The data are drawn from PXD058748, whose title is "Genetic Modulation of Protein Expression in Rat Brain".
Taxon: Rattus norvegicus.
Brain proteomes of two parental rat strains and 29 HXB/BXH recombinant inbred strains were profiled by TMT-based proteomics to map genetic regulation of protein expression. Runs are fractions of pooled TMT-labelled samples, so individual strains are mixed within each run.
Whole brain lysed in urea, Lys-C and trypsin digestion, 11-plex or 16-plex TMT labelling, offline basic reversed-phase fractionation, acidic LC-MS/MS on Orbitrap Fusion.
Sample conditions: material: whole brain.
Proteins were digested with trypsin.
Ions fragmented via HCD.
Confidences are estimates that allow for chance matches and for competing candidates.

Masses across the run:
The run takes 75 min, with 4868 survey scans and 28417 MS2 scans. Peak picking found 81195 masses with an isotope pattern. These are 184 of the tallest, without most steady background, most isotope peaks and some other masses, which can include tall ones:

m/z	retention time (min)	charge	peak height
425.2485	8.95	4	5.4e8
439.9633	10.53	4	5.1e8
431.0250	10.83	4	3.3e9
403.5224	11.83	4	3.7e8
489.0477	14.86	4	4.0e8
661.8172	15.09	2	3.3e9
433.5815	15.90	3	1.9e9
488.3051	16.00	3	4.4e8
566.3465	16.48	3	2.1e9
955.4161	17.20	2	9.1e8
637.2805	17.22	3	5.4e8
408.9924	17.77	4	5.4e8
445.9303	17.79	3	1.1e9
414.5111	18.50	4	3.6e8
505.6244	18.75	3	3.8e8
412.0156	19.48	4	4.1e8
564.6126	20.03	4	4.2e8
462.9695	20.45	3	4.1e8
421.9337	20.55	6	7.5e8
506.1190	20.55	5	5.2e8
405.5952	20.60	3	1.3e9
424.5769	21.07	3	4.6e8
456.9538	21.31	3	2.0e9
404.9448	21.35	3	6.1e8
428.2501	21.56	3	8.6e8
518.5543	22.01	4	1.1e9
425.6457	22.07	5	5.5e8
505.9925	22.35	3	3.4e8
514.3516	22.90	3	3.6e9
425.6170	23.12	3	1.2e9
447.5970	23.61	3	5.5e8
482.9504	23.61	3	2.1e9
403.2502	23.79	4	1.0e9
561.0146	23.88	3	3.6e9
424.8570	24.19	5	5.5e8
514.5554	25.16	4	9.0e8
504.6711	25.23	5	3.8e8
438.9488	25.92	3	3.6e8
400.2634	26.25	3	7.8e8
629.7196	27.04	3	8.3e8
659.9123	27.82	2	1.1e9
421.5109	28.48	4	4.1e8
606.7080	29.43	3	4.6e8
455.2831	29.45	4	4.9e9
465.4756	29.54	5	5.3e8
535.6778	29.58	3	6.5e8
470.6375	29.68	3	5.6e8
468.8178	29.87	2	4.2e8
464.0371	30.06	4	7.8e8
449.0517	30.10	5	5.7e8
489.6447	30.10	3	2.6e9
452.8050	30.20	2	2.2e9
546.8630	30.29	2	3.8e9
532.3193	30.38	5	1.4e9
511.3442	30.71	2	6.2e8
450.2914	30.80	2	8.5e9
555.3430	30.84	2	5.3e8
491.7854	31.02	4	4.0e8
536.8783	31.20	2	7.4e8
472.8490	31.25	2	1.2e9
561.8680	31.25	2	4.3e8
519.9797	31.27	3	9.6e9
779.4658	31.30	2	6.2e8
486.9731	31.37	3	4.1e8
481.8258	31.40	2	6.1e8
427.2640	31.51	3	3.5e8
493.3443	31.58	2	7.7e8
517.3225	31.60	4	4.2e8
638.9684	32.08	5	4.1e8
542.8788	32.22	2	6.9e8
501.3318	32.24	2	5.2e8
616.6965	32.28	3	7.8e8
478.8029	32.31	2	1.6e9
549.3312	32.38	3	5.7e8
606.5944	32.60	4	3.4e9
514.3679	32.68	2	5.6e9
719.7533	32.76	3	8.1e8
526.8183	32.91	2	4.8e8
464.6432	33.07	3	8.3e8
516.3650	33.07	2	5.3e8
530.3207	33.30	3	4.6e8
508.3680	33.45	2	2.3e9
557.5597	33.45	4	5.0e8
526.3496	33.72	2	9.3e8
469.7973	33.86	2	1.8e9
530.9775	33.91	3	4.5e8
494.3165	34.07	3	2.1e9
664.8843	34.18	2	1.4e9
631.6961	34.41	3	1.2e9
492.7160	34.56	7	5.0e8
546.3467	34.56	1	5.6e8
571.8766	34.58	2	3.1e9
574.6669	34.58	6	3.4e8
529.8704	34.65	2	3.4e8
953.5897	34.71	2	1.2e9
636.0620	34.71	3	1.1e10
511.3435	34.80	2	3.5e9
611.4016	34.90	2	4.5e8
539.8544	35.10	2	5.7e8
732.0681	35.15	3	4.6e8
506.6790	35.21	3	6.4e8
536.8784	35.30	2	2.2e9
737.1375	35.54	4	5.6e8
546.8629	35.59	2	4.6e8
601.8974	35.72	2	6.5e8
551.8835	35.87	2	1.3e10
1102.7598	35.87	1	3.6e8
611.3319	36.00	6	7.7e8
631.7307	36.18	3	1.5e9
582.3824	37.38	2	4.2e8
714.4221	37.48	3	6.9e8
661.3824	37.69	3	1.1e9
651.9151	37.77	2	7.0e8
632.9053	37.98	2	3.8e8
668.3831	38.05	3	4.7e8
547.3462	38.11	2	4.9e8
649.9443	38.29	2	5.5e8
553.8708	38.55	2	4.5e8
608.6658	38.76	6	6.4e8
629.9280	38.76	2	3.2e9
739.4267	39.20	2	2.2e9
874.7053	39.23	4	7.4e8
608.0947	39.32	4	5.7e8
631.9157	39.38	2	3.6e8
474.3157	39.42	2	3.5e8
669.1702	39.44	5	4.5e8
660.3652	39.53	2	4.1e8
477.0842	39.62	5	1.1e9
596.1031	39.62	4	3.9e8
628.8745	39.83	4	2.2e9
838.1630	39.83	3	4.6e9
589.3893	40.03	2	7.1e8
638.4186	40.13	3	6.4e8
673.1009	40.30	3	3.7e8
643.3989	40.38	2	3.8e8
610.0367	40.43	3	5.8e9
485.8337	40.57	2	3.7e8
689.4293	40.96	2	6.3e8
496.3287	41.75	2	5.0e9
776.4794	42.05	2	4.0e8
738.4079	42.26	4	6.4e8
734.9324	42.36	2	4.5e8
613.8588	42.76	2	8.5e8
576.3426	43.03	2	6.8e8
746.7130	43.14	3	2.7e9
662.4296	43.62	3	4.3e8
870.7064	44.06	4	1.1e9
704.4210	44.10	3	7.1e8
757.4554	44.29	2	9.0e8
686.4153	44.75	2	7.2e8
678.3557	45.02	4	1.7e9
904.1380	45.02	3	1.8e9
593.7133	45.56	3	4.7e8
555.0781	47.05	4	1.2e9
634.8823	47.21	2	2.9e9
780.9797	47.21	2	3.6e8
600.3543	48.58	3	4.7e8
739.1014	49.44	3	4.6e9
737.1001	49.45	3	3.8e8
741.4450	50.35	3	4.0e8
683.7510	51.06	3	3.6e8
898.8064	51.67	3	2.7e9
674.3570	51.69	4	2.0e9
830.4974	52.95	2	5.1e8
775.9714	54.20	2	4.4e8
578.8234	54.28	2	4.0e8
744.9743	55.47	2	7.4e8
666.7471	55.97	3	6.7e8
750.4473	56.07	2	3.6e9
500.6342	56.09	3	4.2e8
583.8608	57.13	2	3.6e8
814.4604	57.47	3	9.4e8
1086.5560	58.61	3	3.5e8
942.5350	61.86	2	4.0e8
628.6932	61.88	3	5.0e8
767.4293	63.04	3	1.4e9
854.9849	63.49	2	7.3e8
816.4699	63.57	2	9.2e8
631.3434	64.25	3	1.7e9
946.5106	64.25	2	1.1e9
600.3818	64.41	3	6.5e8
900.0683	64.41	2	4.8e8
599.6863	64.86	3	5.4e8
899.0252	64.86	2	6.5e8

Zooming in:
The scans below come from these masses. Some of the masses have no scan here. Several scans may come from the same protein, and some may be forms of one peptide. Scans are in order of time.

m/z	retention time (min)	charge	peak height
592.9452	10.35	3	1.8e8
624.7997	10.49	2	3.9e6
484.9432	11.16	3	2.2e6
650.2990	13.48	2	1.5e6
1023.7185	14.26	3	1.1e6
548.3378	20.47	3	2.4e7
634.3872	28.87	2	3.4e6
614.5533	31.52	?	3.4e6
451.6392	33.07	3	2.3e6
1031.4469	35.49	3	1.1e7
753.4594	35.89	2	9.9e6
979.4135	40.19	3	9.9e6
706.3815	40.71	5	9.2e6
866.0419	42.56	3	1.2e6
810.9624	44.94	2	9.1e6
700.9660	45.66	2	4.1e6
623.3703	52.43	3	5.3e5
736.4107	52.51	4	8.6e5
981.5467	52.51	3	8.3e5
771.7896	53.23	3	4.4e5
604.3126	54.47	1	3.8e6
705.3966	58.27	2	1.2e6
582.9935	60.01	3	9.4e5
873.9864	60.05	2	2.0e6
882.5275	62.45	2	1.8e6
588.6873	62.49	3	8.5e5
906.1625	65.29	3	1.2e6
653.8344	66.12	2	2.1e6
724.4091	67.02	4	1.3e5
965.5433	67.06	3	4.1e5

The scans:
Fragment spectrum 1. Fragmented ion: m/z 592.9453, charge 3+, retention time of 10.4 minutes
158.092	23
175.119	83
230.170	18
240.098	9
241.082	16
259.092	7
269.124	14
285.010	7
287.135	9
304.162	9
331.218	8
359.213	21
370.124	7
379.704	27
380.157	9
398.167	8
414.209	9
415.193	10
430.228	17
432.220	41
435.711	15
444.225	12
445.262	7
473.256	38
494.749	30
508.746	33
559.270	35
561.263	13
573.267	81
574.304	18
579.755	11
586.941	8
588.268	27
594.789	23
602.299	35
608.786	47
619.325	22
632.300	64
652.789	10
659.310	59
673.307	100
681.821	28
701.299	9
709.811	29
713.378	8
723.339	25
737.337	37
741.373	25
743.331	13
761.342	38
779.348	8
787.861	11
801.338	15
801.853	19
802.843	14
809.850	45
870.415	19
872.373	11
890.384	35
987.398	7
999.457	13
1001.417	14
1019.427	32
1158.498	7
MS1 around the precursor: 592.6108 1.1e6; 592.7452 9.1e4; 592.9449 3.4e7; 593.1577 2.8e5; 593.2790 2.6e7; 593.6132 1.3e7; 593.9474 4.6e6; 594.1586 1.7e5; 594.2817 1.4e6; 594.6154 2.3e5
Ion assignments:
ion	m/z
y1	175.12
y2	304.16
y3	432.22
y4	561.26
y5	632.30
y6	761.34
y7	890.38
y8	1019.43
y9^2	588.27
y10^2	652.79
y11^2	709.81
b1	359.21
b2	473.26
b3	602.30
b4^2	379.70
b5^2	444.23
b6^2	508.75
b7^2	573.27
b8^2	608.79
b9^2	673.31
b10^2	737.34
b11^2	801.85
y1-17	158.09
y2-17	287.14
y3-18	414.21
y3-17	415.19
y6-18	743.33
y7-18	872.37
y8-18	1001.42
y9-17	1158.50
y9-17^2	579.76
y11-17^2	701.30
b4-17	741.37
b5-17	870.42
b5-17^2	435.71
b6-17	999.46
a1	331.22
a2	445.26
a3	574.30
p-18^3	586.94
int. EE-18	241.08
int. EE	259.09
intact tag	230.17
Top candidate: (+229.16)-ENEREEEAEQER (very strong)
Source protein: Neurosecretory protein VGF (Vgf, P20156)

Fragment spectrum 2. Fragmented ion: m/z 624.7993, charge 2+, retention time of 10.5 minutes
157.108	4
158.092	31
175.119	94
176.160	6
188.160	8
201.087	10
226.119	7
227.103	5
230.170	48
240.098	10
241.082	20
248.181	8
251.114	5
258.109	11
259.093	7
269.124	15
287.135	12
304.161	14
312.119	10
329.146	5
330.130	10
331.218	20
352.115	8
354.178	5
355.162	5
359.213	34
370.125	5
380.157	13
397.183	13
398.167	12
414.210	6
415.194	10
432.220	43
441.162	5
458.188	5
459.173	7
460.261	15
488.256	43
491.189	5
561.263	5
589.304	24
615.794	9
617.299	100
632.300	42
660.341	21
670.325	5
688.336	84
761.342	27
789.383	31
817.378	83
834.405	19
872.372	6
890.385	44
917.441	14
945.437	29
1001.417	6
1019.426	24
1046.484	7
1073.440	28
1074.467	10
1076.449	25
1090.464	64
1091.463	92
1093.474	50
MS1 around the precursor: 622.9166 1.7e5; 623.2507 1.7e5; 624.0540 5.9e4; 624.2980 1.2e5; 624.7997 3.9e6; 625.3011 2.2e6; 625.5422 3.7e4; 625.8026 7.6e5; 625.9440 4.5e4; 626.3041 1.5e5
Compared with scan 1, the neutral mass is about 528.23 Da lighter. Shared peaks include that scan's b1, y1, y2, y3, y4, y5, y6 and y7.
Ion assignments:
ion	m/z
y1	175.12
y2	304.16
y3	432.22
y4	561.26
y5	632.30
y6	761.34
y7	890.39
b1	359.21
b2	488.26
b3	617.30
b4	688.34
b5	817.38
b6	945.44
y1-18	157.11
y1-17	158.09
y2-17	287.14
y3-18	414.21
y3-17	415.19
y7-18	872.37
b4-18	670.33
a1	331.22
a2	460.26
a3	589.30
a4	660.34
a5	789.38
a6	917.44
p-18^2	615.79
int. EA	201.09
int. EQ-18	240.10
int. EE-18	241.08
int. EQ	258.11
int. EE	259.09
int. EEA-18	312.12
int. AEQ	329.15
int. EEA	330.13
int. EAEQ	458.19
int. EEAE	459.17
intact tag	230.17
Top candidate: (+229.16)-EEEAEQER (very strong)
Source protein: Neurosecretory protein VGF (Vgf, P20156)

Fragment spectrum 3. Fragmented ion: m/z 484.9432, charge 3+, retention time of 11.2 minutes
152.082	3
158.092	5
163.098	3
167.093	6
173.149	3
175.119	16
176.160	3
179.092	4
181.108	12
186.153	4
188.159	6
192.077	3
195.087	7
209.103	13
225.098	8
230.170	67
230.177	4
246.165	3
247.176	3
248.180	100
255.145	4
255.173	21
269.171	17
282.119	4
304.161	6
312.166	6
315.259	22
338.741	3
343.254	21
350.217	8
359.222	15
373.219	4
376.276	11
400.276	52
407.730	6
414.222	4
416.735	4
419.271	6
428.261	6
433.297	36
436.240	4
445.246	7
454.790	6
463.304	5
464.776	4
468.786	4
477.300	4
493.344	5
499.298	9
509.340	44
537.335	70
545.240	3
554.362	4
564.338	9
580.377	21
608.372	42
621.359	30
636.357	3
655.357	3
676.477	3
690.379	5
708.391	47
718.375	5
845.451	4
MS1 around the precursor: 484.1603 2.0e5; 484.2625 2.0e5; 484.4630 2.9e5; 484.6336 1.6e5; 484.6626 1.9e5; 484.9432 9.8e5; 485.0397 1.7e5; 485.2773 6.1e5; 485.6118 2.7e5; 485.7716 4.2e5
Ion assignments:
ion	m/z
y1	376.28
y2	433.30
y3	564.34
y4	621.36
y5	708.39
y6	845.45
b1	343.25
b2	400.28
b3	537.34
b3^2	269.17
b4	608.37
b5^2	373.22
b6^2	416.74
b7^2	445.25
y5-18	690.38
y6-18^2	414.22
b6-18^2	407.73
b7-18^2	436.24
a1	315.26
a3	509.34
a4	580.38
int. GH-28	167.09
int. HA-28	181.11
int. GH	195.09
int. HA	209.10
int. HS	225.10
int. HSG	282.12
intact tag	230.17
Top candidate: (+229.16)-IGHAHSGMGK(+229.16) (very strong)
Source protein: Synapsin-2 (Syn2, Q63537)

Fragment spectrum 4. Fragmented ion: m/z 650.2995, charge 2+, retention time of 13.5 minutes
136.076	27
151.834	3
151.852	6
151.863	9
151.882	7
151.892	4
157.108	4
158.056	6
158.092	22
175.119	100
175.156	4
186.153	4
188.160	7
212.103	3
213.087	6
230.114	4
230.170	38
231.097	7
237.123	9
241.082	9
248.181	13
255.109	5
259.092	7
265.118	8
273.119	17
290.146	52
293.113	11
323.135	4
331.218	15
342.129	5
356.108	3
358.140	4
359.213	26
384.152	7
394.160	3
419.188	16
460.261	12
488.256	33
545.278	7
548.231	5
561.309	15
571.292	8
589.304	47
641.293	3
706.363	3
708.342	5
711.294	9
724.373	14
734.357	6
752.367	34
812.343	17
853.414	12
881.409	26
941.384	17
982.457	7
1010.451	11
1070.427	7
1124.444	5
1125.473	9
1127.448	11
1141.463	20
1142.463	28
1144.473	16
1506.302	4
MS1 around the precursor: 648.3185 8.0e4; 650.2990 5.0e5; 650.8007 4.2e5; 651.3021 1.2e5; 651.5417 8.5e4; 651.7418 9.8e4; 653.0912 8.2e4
Ion assignments:
ion	m/z
y1	175.12
y2	290.15
y3	419.19
y4	548.23
y5	711.29
y6	812.34
y7	941.38
b1	359.21
b2	488.26
b3	589.30
b4	752.37
b5	881.41
b6	1010.45
b7	1125.47
y1-18	157.11
y1-17	158.09
y2-17	273.12
b3-18	571.29
b4-18	734.36
a1	331.22
a2	460.26
a3	561.31
a4	724.37
a5	853.41
a6	982.46
p-18^2	641.29
int. ET-18	213.09
int. ET	231.10
int. TY-28	237.12
int. EE-18	241.08
int. EE	259.09
int. TY	265.12
int. YE	293.11
int. ETY	394.16
imm(Y)	136.08
intact tag	230.17
Top candidate: (+229.16)-EETYEEDR (very strong)
Source protein: Heterogeneous nuclear ribonucleoprotein L-like (Hnrnpll, A0ABK0M262)

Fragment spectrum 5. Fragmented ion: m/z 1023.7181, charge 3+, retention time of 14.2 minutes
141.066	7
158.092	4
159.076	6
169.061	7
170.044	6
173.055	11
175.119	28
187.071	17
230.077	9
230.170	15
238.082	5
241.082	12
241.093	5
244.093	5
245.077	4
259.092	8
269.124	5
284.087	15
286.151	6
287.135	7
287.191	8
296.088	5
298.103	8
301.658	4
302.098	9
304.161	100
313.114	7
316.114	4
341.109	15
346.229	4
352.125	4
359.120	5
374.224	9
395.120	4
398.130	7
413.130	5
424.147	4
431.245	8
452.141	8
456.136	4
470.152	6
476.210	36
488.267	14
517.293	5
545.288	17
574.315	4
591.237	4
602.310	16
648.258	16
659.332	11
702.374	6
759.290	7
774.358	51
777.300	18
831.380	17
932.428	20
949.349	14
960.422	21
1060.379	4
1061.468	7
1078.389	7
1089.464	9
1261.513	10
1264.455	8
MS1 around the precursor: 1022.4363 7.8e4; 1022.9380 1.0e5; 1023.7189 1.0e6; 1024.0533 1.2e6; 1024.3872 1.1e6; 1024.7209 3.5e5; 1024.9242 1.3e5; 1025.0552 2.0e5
Ion assignments:
ion	m/z
y1	175.12
y2	304.16
y4	476.21
y5	591.24
y6	648.26
y7	777.30
y9	949.35
y10	1078.39
y12	1264.46
b1	287.19
b2	374.22
b3	431.25
b4	488.27
b5	545.29
b6	602.31
b7	659.33
b8	774.36
b9	831.38
b10	960.42
b11	1089.46
b13	1261.51
y1-17	158.09
y2-18	286.15
y2-17	287.14
y7-18	759.29
y10-18	1060.38
a2	346.23
a5	517.29
a6	574.32
a10	932.43
a11	1061.47
int. GE-28	159.08
int. GE-18	169.06
int. GD	173.06
int. GE	187.07
int. GGD	230.08
int. EE-18	241.08
int. GGE	244.09
int. DE	245.08
int. EE	259.09
int. DGE-18	284.09
int. GEE-18	298.10
int. DGE	302.10
int. GEE	316.11
int. GDGE	359.12
intact tag	230.17
Top candidate: (+229.16)-GSGGGGGDGEEGDGGEEGDGEEGDEGDGDER (very strong)
Source protein: Heterogeneous nuclear ribonucleoprotein L-like (Hnrnpll, A0ABK0M262)

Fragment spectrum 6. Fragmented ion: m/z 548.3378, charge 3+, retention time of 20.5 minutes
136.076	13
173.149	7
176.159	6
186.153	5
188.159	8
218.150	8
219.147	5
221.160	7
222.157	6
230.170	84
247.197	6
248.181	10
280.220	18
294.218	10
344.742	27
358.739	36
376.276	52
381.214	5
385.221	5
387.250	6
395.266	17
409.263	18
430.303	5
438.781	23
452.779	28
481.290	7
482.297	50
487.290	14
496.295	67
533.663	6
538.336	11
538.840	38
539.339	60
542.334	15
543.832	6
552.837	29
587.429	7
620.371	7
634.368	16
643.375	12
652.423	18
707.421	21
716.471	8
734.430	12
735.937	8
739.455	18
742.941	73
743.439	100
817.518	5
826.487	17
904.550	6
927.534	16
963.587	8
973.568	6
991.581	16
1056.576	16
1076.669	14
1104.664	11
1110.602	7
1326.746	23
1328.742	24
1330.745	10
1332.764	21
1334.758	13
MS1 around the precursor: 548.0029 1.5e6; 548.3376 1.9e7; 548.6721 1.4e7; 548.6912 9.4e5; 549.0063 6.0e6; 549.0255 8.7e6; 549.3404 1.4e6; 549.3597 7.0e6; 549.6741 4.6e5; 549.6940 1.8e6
Ion assignments:
ion	m/z
y1	376.28
y2	539.34
y3	652.42
y4	739.46
y5	826.49
y6	927.53
y7	1056.58
b1	587.43
b1^2	294.22
b2	716.47
b2^2	358.74
b3	817.52
b3^2	409.26
b4	904.55
b4^2	452.78
b5	991.58
b5^2	496.30
b6	1104.66
b6^2	552.84
b7^2	634.37
b5-18	973.57
b5-18^2	487.29
b6-18^2	543.83
a5	963.59
a6	1076.67
p-18^3	542.33
imm(Y)	136.08
intact tag	230.17
Top candidate: (+229.16)-K(+229.16)ETSSLYK(+229.16) (very strong)
Source protein: Glioblastoma amplified sequence (Nipsnap2, Q5RK08)

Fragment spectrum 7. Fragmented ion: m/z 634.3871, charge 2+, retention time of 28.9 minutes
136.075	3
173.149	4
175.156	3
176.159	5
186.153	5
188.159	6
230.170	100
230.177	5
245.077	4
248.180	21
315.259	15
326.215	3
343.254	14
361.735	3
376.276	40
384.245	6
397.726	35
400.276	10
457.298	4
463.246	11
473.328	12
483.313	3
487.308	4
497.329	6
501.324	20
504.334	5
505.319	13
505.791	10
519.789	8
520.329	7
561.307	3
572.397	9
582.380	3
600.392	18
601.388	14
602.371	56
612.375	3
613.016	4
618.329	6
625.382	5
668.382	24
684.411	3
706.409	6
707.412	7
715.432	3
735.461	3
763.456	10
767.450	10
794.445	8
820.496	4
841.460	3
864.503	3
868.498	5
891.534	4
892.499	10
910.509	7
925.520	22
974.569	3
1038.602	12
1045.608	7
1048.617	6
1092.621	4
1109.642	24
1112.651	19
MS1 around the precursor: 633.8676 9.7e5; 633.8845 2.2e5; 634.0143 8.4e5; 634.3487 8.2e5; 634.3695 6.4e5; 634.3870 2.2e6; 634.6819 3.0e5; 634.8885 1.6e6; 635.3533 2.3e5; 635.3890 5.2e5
Ion assignments:
ion	m/z
y1	376.28
y2	505.32
y3	668.38
y4	767.45
y5	868.50
y6	925.52
b1	343.25
b2	400.28
b3	501.32
b4	600.39
b5	763.46
b6	892.50
y2-18	487.31
b3-18	483.31
b4-18	582.38
a1	315.26
a3	473.33
a4	572.40
a5	735.46
a6	864.50
p-18^2	625.38
imm(Y)	136.08
intact tag	230.17
Top candidate: (+229.16)-LGTVYEK(+229.16) (very strong)
Source protein: Heat shock 70 kDa protein 4L (Hspa4l, F7F2F3)

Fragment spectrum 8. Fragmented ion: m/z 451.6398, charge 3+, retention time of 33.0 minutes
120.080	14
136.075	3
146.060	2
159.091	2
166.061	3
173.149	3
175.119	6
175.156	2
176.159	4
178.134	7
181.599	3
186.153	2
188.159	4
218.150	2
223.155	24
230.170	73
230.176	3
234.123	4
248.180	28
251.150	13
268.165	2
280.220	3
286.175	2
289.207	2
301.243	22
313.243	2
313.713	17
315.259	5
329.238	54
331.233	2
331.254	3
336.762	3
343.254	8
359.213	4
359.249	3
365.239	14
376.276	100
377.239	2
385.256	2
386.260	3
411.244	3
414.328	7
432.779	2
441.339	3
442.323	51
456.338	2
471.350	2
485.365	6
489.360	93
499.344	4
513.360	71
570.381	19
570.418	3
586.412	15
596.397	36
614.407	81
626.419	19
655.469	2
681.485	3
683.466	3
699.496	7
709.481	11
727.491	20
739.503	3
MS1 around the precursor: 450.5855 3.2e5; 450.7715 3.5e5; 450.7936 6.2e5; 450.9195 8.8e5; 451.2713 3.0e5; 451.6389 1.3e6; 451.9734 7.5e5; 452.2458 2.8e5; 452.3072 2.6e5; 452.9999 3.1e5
Ion assignments:
ion	m/z
y1	376.28
y2	489.36
y3	626.42
y3^2	313.71
y4	739.50
b1	329.24
b2	442.32
b3	513.36
b4	614.41
b5	727.49
b6^2	432.78
y1-17	359.25
y2-18	471.35
b4-18	596.40
b5-18	709.48
a1	301.24
a2	414.33
a3	485.37
a4	586.41
a5	699.50
int. LH-28	223.16
int. LH	251.15
int. IAT-18	268.17
int. IAT	286.18
intact tag	230.17
Top candidate: (+229.16)-VIATLHIK(+229.16) (very strong)
Source protein: Solute carrier family 30, member 10 (Slc30a10, D3ZJB7)

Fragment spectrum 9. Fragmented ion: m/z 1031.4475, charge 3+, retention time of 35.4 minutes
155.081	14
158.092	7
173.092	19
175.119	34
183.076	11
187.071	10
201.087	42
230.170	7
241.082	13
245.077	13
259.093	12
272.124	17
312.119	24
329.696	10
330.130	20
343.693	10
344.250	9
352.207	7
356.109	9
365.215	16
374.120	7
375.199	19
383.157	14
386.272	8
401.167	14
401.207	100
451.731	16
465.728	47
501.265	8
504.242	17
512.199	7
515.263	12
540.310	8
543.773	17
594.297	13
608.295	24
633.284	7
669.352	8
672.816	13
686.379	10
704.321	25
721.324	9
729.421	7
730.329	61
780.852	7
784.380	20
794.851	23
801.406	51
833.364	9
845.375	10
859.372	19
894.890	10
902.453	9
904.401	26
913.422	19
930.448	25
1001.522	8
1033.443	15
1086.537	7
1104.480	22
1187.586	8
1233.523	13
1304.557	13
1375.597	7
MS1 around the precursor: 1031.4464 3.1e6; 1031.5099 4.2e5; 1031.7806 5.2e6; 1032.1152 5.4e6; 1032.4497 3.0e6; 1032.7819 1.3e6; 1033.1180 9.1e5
Ion assignments:
ion	m/z
y1	175.12
y3	375.20
y4	504.24
y5	633.28
y6	704.32
y7	833.36
y8	904.40
y9	1033.44
y10	1104.48
y11	1233.52
y12	1304.56
y13	1375.60
b1	386.27
b5	686.38
b5^2	343.69
b6	801.41
b6^2	401.21
b7	930.45
b7^2	465.73
b8^2	515.26
b9	1086.54
b9^2	543.77
b10^2	608.30
b11^2	672.82
b12^2	730.33
b13^2	794.85
b14^2	859.37
b15^2	894.89
y1-17	158.09
b4-17	540.31
b5-17	669.35
b6-17	784.38
b7-17	913.42
b12-18^2	721.32
a7	902.45
int. EA-28	173.09
int. EA-18	183.08
int. GE	187.07
int. EA	201.09
int. EE-18	241.08
int. ED	245.08
int. EE	259.09
int. EAA	272.12
int. EEA-18	312.12
int. EEA	330.13
int. EDE-18	356.11
int. EDE	374.12
int. DEVG	401.17
intact tag	230.17
Top candidate: (+229.16)-RGGGEDEVGEEDEEAAEAEAEAEEAER (very strong)
Source protein: Neurosecretory protein VGF (Vgf, P20156)

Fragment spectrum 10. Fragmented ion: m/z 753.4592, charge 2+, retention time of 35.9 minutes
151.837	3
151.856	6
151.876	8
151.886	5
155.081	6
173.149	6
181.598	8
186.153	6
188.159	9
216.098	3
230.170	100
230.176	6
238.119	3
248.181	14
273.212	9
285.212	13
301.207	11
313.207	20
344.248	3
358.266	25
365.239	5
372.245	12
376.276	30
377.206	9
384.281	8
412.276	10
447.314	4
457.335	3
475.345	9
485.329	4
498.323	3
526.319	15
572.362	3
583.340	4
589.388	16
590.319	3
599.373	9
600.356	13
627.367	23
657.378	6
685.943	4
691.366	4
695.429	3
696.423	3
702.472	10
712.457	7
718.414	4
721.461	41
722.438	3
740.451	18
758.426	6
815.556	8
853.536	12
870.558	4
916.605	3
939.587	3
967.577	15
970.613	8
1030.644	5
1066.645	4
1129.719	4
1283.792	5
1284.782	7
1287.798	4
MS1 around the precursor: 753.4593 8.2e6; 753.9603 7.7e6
Ion assignments:
ion	m/z
y1	376.28
y2	475.35
y3	589.39
y4	702.47
y5	815.56
y6	916.61
y7	1030.64
y8	1129.72
b1	377.21
b3	590.32
b4	691.37
y1-18	358.27
y2-18	457.34
y3-17	572.36
b2-64	412.28
b3-64	526.32
b4-64	627.37
b5-64	740.45
b6-64	853.54
b7-64	967.58
b8-64	1066.65
p-64^2	721.46
intact tag	230.17
Top candidate: (+229.16)-M(+15.99)VNTLLNVK(+229.16) (very strong)
Source protein: D-aminoacyl-tRNA deacylase 2 (Dtd2, A6HBI1)

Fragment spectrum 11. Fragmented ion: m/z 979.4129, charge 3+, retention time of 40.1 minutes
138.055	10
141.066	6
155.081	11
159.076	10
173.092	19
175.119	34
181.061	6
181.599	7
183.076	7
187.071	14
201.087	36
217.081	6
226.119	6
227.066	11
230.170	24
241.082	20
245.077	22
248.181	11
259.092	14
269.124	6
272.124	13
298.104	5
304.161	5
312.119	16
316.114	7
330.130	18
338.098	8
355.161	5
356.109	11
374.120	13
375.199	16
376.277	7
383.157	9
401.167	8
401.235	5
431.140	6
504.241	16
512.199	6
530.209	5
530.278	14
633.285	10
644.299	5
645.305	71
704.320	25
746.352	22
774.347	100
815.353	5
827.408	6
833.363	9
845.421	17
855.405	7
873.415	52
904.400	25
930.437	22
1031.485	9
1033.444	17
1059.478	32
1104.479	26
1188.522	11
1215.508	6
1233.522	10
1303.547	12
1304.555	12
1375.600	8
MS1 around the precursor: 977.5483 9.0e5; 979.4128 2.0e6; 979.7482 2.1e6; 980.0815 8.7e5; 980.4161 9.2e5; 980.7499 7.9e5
Relative to scan 9, this peptide measures about 156.10 Da lighter. Recurring here: that scan's y6, y7, y8, y9, y10, y11, y12 and y13. Shifted by that mass: that scan's b5 to 530.28 (b4 here), b6 to 645.31 (b5 here), b7 to 774.35 (b6 here), b9 to 930.44 (b8 here).
Ion assignments:
ion	m/z
y1	175.12
y2	304.16
y3	375.20
y4	504.24
y5	633.29
y6	704.32
y7	833.36
y8	904.40
y9	1033.44
y10	1104.48
y11	1233.52
y12	1304.56
y13	1375.60
b3	401.24
b4	530.28
b5	645.31
b6	774.35
b7	873.42
b8	930.44
b9	1059.48
b10	1188.52
b11	1303.55
y7-18	815.35
y11-18	1215.51
b7-18	855.41
a6	746.35
a7	845.42
a9	1031.49
int. GE-28	159.08
int. EA-28	173.09
int. EA-18	183.08
int. GE	187.07
int. EA	201.09
int. ED-28	217.08
int. ED-18	227.07
int. EE-18	241.08
int. ED	245.08
int. EE	259.09
int. EAA	272.12
int. GEE-18	298.10
int. EEA-18	312.12
int. GEE	316.11
int. EEA	330.13
int. EDE-18	356.11
int. EDE	374.12
int. DEVG	401.17
int. GEDE	431.14
intact tag	230.17
Top candidate: (+229.16)-GGGEDEVGEEDEEAAEAEAEAEEAER (very strong)
Source protein: Neurosecretory protein VGF (Vgf, P20156)

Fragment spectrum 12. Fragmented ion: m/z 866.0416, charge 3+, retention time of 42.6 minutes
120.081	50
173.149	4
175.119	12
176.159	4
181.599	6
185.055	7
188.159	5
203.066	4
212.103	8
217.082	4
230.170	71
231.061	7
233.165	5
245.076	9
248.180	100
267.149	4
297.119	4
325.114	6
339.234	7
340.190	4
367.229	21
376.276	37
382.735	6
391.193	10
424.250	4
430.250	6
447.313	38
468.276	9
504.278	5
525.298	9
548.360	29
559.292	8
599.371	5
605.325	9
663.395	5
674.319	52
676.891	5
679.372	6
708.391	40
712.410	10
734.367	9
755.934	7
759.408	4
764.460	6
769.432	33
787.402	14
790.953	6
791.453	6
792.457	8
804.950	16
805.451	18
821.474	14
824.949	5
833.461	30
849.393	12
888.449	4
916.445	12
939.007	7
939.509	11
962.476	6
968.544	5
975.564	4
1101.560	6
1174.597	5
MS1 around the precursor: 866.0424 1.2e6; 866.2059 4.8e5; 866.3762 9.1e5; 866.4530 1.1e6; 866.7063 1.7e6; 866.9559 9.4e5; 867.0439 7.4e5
Ion assignments:
ion	m/z
y1	175.12
y3	391.19
y4	504.28
y5	605.33
y6	734.37
y7	849.39
y8	962.48
b2	430.25
b3	559.29
b4	674.32
b5	787.40
b6	916.45
a5	759.41
a6	888.45
intact tag	230.17
Top candidate: (+229.16)-AEEDLEEDDDDELDETLSER (very strong)
Source protein: Mitochondrial import receptor subunit TOM22 homolog (Tomm22, Q75Q41)

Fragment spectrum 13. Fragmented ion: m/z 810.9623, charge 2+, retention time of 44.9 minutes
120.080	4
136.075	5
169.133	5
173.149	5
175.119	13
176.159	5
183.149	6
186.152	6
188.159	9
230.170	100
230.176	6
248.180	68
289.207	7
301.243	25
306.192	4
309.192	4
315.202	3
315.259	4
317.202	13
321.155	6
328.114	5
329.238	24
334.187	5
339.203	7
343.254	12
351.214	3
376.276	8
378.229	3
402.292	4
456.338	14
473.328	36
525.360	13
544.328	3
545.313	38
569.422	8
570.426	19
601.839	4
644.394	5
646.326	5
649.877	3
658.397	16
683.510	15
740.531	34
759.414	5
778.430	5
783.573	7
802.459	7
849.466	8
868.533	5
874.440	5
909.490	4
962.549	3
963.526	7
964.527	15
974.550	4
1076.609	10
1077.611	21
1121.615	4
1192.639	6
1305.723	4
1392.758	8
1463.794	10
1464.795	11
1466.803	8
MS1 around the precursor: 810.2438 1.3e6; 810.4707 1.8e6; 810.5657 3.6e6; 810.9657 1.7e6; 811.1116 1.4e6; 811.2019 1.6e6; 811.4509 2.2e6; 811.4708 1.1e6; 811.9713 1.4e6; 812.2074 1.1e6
Ion assignments:
ion	m/z
y1	175.12
y8	963.53
y9	1076.61
b1	317.20
b3	545.31
b4	658.40
b6	868.53
y2-17	321.16
a1	289.21
a2	402.29
imm(Y)	136.08
intact tag	230.17
Top candidate: (+229.16)-SIDLPIQSSLYR (strong)
Source protein: Heat shock 70 kDa protein 4L (Hspa4l, F7F2F3)

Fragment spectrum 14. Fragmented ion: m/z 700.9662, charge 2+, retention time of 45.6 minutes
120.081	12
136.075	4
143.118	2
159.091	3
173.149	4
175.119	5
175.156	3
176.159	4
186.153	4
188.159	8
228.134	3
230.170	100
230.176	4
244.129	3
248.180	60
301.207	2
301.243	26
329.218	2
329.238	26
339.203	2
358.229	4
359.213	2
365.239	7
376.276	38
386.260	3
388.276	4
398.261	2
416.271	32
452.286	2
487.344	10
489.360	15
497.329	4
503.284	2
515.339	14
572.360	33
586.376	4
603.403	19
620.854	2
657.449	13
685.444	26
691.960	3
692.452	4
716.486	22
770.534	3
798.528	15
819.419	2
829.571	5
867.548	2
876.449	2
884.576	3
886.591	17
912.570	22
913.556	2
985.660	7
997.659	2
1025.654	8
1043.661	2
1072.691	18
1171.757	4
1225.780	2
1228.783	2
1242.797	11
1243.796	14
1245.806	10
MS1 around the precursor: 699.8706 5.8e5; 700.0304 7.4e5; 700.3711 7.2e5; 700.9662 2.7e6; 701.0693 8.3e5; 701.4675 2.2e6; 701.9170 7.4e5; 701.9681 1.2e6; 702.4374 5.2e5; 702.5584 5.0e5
Ion assignments:
ion	m/z
y1	376.28
y2	489.36
y3	603.40
y4	716.49
y5	829.57
y6	886.59
y7	985.66
y8	1072.69
b1	329.24
b2	416.27
b3	515.34
b4	572.36
b5	685.44
b6	798.53
b7	912.57
b8	1025.65
y3-17	586.38
b2-18	398.26
b3-18	497.33
a1	301.24
a2	388.28
a3	487.34
a5	657.45
a6	770.53
a7	884.58
a8	997.66
p-18^2	691.96
p-17^2	692.45
int. LN	228.13
int. SVG	244.13
intact tag	230.17
Top candidate: (+229.16)-VSVGILNIK(+229.16) (very strong)
Source protein: Centrosomal protein of 76 kDa (Cep76, A6IXV7)

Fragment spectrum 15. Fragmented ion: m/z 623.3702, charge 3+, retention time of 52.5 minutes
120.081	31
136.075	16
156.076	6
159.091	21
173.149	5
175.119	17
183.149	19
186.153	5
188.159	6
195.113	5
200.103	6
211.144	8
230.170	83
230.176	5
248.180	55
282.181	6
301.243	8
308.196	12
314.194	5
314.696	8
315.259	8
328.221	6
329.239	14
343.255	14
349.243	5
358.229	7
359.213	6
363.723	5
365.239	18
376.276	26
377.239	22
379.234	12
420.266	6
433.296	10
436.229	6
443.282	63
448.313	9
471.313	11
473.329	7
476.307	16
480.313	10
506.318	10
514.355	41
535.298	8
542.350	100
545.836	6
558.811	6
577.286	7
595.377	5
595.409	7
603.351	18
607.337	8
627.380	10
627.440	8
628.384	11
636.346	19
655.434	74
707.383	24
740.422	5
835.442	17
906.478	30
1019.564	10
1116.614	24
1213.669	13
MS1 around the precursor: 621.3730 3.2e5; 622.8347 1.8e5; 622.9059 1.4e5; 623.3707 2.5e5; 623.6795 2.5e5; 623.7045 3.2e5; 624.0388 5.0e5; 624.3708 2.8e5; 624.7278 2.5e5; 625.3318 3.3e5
Ion assignments:
ion	m/z
y1	175.12
y3	436.23
y4	535.30
y5	636.35
y6	707.38
y7	835.44
y8	906.48
y9	1019.56
y10	1116.61
y10^2	558.81
y11	1213.67
y11^2	607.34
b1	329.24
b2	443.28
b3	542.35
b4	655.43
a1	301.24
a3	514.36
a4	627.44
int. IP-28	183.15
int. PP	195.11
int. AQ	200.10
int. IP	211.14
int. PLA	282.18
int. IPP	308.20
int. PPLA	379.23
imm(F)	120.08
intact tag	230.17
Top candidate: (+229.16)-VNVIPPLAQATVNFR (very strong)
Source protein: N-fatty-acyl-amino acid synthase/hydrolase PM20D1 (Pm20d1, A6IC31)

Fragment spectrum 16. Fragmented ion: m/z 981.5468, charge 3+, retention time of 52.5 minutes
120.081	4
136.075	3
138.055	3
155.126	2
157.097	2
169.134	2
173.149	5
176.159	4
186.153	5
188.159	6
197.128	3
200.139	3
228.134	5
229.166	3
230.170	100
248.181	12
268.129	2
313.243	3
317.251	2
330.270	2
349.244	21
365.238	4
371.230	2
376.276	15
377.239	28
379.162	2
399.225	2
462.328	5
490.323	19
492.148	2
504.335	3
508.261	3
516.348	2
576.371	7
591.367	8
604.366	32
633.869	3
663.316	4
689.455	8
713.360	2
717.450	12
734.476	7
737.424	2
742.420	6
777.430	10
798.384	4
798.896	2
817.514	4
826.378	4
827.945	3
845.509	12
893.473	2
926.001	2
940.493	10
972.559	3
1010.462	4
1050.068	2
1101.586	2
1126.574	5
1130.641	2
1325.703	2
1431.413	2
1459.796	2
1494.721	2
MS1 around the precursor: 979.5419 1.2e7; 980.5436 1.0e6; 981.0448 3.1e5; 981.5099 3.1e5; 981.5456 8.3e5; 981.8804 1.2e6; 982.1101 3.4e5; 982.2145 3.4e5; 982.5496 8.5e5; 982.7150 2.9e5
Ion assignments:
ion	m/z
y1	376.28
y2	504.34
y3	591.37
y5	777.43
y6	940.49
y7	1126.57
y8^2	742.42
b1	377.24
b2	490.32
b3	604.37
b4	717.45
b5	845.51
b8	1130.64
b11	1459.80
a1	349.24
a2	462.33
a3	576.37
a4	689.46
a5	817.51
int. IN-28	200.14
int. IN	228.13
int. PSTL	399.23
imm(F)	120.08
imm(Y)	136.08
intact tag	230.17
Top candidate: (+229.16)-FINLQPSTLTDK(+229.16)WYGESQK(+229.16) (very strong)
Source protein: Glutathione S-transferase P (Atad1, Q7TP35)

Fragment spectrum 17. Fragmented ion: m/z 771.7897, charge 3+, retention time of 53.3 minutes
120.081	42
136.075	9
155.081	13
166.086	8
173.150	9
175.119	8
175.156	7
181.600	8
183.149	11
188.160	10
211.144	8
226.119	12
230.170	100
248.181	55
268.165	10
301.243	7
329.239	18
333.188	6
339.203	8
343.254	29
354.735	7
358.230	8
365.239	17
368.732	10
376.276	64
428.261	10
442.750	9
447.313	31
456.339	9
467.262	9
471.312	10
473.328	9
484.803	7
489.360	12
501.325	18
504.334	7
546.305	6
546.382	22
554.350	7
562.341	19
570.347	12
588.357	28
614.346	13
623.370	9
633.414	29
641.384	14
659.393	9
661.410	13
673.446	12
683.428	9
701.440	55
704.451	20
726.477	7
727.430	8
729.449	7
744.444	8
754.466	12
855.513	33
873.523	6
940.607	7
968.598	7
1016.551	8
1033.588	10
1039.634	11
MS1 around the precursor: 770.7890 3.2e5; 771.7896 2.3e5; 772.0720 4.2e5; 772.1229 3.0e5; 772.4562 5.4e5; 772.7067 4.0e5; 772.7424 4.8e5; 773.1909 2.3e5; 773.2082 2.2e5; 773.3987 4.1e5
Ion assignments:
ion	m/z
y1	376.28
y2	489.36
y3	546.38
y4	633.41
y5	704.45
y8	1033.59
b1	343.25
b3	501.33
b4	588.36
b5	701.44
b7	855.51
b8	968.60
b9	1039.63
y8-17	1016.55
b4-18	570.35
b5-18	683.43
a3	473.33
a5	673.45
a8	940.61
int. LPG	268.17
int. PGLA	339.20
int. PGLAQ	467.26
intact tag	230.17
Top candidate: (+229.16)-LASSLPGLAQISNQASGLK(+229.16) (very strong)
Source protein: KAT8 regulatory NSL complex subunit 3 (Kansl3, Q3KR73)
Another precursor seems to contribute: (+229.16)-VPQSIC(+57.02)TMFNVM(+15.99)VDAK(+229.16) (3+), giving y2 447.31, b3 554.35, y3 562.34, b4 641.38, y4 661.41, b5 754.47

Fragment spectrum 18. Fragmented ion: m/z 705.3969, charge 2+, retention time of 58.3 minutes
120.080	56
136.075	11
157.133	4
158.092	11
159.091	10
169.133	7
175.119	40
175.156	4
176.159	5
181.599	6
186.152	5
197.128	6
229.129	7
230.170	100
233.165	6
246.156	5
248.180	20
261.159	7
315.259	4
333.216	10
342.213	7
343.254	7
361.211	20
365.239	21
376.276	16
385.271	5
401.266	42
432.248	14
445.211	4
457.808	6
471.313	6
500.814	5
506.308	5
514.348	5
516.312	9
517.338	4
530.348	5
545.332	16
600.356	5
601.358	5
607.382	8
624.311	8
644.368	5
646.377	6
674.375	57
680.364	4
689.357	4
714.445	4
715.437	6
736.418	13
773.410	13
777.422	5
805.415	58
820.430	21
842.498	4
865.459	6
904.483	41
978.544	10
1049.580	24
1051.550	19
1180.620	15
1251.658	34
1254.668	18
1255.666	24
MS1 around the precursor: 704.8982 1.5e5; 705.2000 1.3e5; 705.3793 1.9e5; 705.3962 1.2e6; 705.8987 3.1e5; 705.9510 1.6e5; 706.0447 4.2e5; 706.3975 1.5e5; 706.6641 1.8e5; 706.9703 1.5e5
Ion assignments:
ion	m/z
y1	175.12
y2	246.16
y4	506.31
y6	736.42
y7	865.46
y8	978.54
y9	1049.58
b1	361.21
b2	432.25
b3	545.33
b4	674.38
b5	805.42
b6	904.48
b7	1051.55
y1-17	158.09
y2-17	229.13
y3-17	342.21
a1	333.22
a3	517.34
a4	646.38
a5	777.42
int. FL-28	233.17
int. FL	261.16
int. ALEM	445.21
imm(F)	120.08
intact tag	230.17
Top candidate: (+229.16)-MALEMVFLAR (very strong)
Source protein: Agrin (Agrn, F1LPF2)

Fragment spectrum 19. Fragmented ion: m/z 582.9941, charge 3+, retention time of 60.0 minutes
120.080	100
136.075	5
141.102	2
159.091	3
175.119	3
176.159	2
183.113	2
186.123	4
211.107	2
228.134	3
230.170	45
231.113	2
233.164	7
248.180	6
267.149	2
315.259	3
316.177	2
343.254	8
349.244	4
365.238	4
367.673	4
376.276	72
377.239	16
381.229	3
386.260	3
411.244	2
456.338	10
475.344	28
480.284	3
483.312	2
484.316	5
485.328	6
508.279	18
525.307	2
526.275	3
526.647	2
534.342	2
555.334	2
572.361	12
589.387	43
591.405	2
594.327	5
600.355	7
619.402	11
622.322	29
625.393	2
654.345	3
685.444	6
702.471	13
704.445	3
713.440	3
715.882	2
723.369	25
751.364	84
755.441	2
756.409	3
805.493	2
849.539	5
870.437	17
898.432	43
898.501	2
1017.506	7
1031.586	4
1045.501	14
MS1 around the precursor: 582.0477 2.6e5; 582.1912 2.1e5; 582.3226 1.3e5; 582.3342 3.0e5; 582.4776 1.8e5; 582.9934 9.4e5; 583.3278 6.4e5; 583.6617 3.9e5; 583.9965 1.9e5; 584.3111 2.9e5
Ion assignments:
ion	m/z
y1	376.28
y2	475.34
y3	589.39
y4	702.47
y5	849.54
b1	377.24
b2	508.28
b3	622.32
b4	751.36
b5	898.43
b6	1045.50
y3-17	572.36
y4-17	685.44
a1	349.24
a2	480.28
a3	594.33
a4	723.37
a5	870.44
a6	1017.51
int. LN	228.13
imm(F)	120.08
intact tag	230.17
Top candidate: (+229.16)-FMNEFFLNVK(+229.16) (very strong)
Source protein: Cysteine--tRNA ligase, cytoplasmic (Cars1, A6HYC6)

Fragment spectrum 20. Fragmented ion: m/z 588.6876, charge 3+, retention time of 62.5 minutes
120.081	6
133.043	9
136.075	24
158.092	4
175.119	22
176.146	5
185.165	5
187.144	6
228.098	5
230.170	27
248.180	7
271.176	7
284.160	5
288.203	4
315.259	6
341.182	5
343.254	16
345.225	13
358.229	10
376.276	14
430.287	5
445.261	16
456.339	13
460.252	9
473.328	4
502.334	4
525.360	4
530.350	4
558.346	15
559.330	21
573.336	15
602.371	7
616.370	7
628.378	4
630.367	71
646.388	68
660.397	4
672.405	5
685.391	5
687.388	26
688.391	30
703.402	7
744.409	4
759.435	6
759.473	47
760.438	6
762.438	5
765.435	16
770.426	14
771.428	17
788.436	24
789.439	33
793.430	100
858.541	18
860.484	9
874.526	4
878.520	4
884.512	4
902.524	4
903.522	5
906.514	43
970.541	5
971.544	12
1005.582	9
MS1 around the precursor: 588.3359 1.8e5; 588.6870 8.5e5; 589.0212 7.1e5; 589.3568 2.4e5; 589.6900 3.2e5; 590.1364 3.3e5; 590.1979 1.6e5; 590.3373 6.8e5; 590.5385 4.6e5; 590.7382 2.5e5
Ion assignments:
ion	m/z
y1	175.12
y2	288.20
y4	502.33
y6	646.39
y7	759.47
y8	858.54
b1	343.25
b2	430.29
b3	559.33
b4	630.37
b5	793.43
b6	906.51
b7	1005.58
y1-17	158.09
y2-17	271.18
y6-18	628.38
a1	315.26
a4	602.37
a5	765.44
a6	878.52
imm(Y)	136.08
intact tag	230.17
Top candidate: (+229.16)-ISEAYLVLGSTILR (very strong)
Source protein: DnaJ homolog subfamily C member 30, mitochondrial (Dnajc30, A6J0F1)

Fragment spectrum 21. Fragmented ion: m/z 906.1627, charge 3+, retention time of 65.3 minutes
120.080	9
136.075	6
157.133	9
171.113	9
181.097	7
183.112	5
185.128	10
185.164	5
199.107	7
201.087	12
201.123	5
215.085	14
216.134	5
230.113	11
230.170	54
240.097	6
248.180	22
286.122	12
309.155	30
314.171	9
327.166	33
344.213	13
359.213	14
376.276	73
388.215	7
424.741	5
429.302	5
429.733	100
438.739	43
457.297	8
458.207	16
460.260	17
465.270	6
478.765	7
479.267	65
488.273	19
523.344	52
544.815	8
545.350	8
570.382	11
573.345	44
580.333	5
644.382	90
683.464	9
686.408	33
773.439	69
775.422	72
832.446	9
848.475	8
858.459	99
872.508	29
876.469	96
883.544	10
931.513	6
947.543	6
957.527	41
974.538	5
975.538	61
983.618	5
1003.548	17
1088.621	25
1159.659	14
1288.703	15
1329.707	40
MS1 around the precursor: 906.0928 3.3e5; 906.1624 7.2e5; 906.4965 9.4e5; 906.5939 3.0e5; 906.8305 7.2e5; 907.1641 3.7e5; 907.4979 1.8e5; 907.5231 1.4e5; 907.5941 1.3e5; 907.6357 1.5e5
Ion assignments:
ion	m/z
y1	376.28
y2	523.34
y3	686.41
y4	773.44
y5	872.51
y6	1003.55
y9	1329.71
b1	359.21
b2	460.26
b3	573.35
b4	644.38
b5	775.42
b6	876.47
b7	975.54
b8	1088.62
b9	1159.66
b10	1288.70
b6-18	858.46
b7-18	957.53
a3	545.35
a6	848.48
a7	947.54
int. LA-28	157.13
int. PT-28	171.11
int. PT-18	181.10
int. TV-18	183.11
int. LA	185.13
int. PT	199.11
int. AE	201.09
int. TV	201.12
int. TQ	230.11
int. PTQ-18	309.16
int. LAE	314.17
int. PTQ	327.17
int. PTQM	458.21
imm(F)	120.08
imm(Y)	136.08
intact tag	230.17
Top candidate: (+229.16)-ETLAMTVLAEVPTQMVSYFK(+229.16) (very strong)
Source protein: Copine-1 (Cpne1, D4A1R8)

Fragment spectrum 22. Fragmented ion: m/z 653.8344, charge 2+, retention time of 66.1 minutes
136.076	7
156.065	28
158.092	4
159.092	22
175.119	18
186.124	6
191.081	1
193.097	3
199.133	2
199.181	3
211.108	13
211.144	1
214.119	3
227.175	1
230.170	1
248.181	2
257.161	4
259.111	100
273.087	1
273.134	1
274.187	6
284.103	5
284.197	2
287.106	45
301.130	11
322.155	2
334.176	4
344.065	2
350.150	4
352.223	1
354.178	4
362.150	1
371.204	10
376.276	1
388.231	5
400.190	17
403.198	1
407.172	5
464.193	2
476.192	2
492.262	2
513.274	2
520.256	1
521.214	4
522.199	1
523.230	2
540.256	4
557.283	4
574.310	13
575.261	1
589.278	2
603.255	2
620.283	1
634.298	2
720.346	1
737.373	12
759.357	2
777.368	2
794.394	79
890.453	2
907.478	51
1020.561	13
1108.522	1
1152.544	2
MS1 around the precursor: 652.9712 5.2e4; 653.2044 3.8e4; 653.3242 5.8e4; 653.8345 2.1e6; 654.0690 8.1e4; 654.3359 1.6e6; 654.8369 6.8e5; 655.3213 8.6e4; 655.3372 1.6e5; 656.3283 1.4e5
Ion assignments:
ion	m/z
y1	175.12
y2	274.19
y3	388.23
y4	574.31
y5	737.37
y6	794.39
y7	907.48
y8	1020.56
b2	287.11
b3	400.19
b4	513.27
y1-17	158.09
y2-17	257.16
y3-17	371.20
y4-17	557.28
y5-17	720.35
y6-17	777.37
y7-17	890.45
a2	259.11
int. NV-28	186.12
int. IL-28	199.18
int. NV	214.12
int. IL	227.18
int. WN-28	273.13
int. ILG	284.20
int. WN	301.13
int. YW-28	322.16
int. LGY	334.18
int. YW	350.15
int. GYW	407.17
int. YWN	464.19
int. LGYW	520.26
int. GYWN	521.21
imm(Y)	136.08
imm(W)	159.09
Top candidate: (+42.01)-PM(+15.99)ILGYWNVR (very strong)
Source protein: Glutathione S-transferase Mu 1 (Gstm1, P04905)

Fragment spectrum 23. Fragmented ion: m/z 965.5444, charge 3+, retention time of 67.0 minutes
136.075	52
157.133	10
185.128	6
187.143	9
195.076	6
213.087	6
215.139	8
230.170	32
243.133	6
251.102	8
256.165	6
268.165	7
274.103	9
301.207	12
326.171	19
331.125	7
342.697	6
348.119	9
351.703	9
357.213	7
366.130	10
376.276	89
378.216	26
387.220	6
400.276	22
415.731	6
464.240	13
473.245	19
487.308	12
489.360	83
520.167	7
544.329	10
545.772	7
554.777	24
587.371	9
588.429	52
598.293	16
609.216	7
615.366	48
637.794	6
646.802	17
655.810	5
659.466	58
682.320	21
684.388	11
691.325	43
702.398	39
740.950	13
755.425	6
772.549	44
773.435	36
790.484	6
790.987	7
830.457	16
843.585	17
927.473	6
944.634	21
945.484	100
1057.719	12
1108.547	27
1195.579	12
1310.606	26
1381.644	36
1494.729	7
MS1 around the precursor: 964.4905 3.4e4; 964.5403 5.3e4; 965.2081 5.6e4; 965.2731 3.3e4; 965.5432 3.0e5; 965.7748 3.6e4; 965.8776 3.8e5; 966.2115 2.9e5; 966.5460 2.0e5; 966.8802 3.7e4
Ion assignments:
ion	m/z
y1	376.28
y2	489.36
y3	588.43
y4	659.47
y5	772.55
y6	843.59
y7	944.63
y8	1057.72
b1	301.21
b2	400.28
b3	487.31
b4	544.33
b5	615.37
b6	702.40
b7	773.44
b8	830.46
b9	945.48
b10	1108.55
b11	1195.58
b12	1310.61
b13	1381.64
b14	1494.73
b6-18	684.39
b7-18	755.43
b9-18	927.47
a5	587.37
int. AI-28	157.13
int. AI	185.13
int. TL-28	187.14
int. TL	215.14
int. IE	243.13
int. YS	251.10
int. AIA	256.17
int. SDA	274.10
int. SAGD	331.13
int. DYS-18	348.12
int. TAIA	357.21
int. DYS	366.13
imm(Y)	136.08
intact tag	230.17
Top candidate: (+229.16)-AVSGASAGDYSDAIETLLTAIAVIK(+229.16) (very strong)
Source protein: Cleavage and polyadenylation specificity factor subunit 7 (Cpsf7, Q5XI29)

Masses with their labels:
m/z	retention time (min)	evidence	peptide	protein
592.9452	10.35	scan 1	(+229.16)-ENEREEEAEQER	Vgf
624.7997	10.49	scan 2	(+229.16)-EEEAEQER	Vgf
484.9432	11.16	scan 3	(+229.16)-IGHAHSGMGK(+229.16)	Syn2
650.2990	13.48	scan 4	(+229.16)-EETYEEDR	Hnrnpll
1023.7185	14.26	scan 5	(+229.16)-GSGGGGGDGEEGDGGEEGDGEEGDEGDGDER	Hnrnpll
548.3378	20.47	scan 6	(+229.16)-K(+229.16)ETSSLYK(+229.16)	Nipsnap2
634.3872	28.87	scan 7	(+229.16)-LGTVYEK(+229.16)	Hspa4l
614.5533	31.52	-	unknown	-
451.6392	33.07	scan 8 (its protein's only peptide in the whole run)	(+229.16)-VIATLHIK(+229.16)	Slc30a10 (rests on one peptide)
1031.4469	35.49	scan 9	(+229.16)-RGGGEDEVGEEDEEAAEAEAEAEEAER	Vgf
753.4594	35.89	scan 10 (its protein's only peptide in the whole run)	(+229.16)-M(+15.99)VNTLLNVK(+229.16)	Dtd2 (rests on one peptide)
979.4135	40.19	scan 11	(+229.16)-GGGEDEVGEEDEEAAEAEAEAEEAER	Vgf
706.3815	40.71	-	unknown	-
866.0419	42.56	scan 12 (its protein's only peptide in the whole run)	(+229.16)-AEEDLEEDDDDELDETLSER	Tomm22 (rests on one peptide)
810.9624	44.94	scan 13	(+229.16)-SIDLPIQSSLYR	Hspa4l
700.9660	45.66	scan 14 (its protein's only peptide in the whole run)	(+229.16)-VSVGILNIK(+229.16)	Cep76 (rests on one peptide)
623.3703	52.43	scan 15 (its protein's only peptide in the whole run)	(+229.16)-VNVIPPLAQATVNFR	Pm20d1 (rests on one peptide)
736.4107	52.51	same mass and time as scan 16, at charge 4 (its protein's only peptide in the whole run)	(+229.16)-FINLQPSTLTDK(+229.16)WYGESQK(+229.16)	Atad1 (rests on one peptide)
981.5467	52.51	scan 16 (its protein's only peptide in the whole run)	(+229.16)-FINLQPSTLTDK(+229.16)WYGESQK(+229.16)	Atad1 (rests on one peptide)
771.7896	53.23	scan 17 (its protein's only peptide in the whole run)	(+229.16)-LASSLPGLAQISNQASGLK(+229.16)	Kansl3 (rests on one peptide)
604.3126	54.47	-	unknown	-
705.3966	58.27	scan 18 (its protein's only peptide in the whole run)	(+229.16)-MALEMVFLAR	Agrn (rests on one peptide)
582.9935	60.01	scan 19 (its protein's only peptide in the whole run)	(+229.16)-FMNEFFLNVK(+229.16)	Cars1 (rests on one peptide)
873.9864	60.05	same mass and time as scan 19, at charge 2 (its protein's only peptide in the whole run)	(+229.16)-FMNEFFLNVK(+229.16)	Cars1 (rests on one peptide)
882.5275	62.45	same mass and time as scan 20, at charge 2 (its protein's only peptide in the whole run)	(+229.16)-ISEAYLVLGSTILR	Dnajc30 (rests on one peptide)
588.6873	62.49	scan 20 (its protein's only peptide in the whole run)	(+229.16)-ISEAYLVLGSTILR	Dnajc30 (rests on one peptide)
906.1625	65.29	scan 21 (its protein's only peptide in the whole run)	(+229.16)-ETLAMTVLAEVPTQMVSYFK(+229.16)	Cpne1 (rests on one peptide)
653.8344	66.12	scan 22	(+42.01)-PM(+15.99)ILGYWNVR	Gstm1
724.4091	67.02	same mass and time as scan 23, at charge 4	(+229.16)-AVSGASAGDYSDAIETLLTAIAVIK(+229.16)	Cpsf7
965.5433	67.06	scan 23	(+229.16)-AVSGASAGDYSDAIETLLTAIAVIK(+229.16)	Cpsf7

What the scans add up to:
- Scans 1, 2, 9 and 11: 4 peptides of Neurosecretory protein VGF (Vgf, P20156). These scans cover residues 362-400 of its 617 residues.
- Scans 4 and 5: 2 peptides of Heterogeneous nuclear ribonucleoprotein L-like (Hnrnpll, A0ABK0M262). These scans cover residues 10-17 and 62-92 of its 591 residues.
- Scans 7 and 13: 2 peptides of Heat shock 70 kDa protein 4L (Hspa4l, F7F2F3). These scans cover residues 758-769 and 814-820 of its 1017 residues.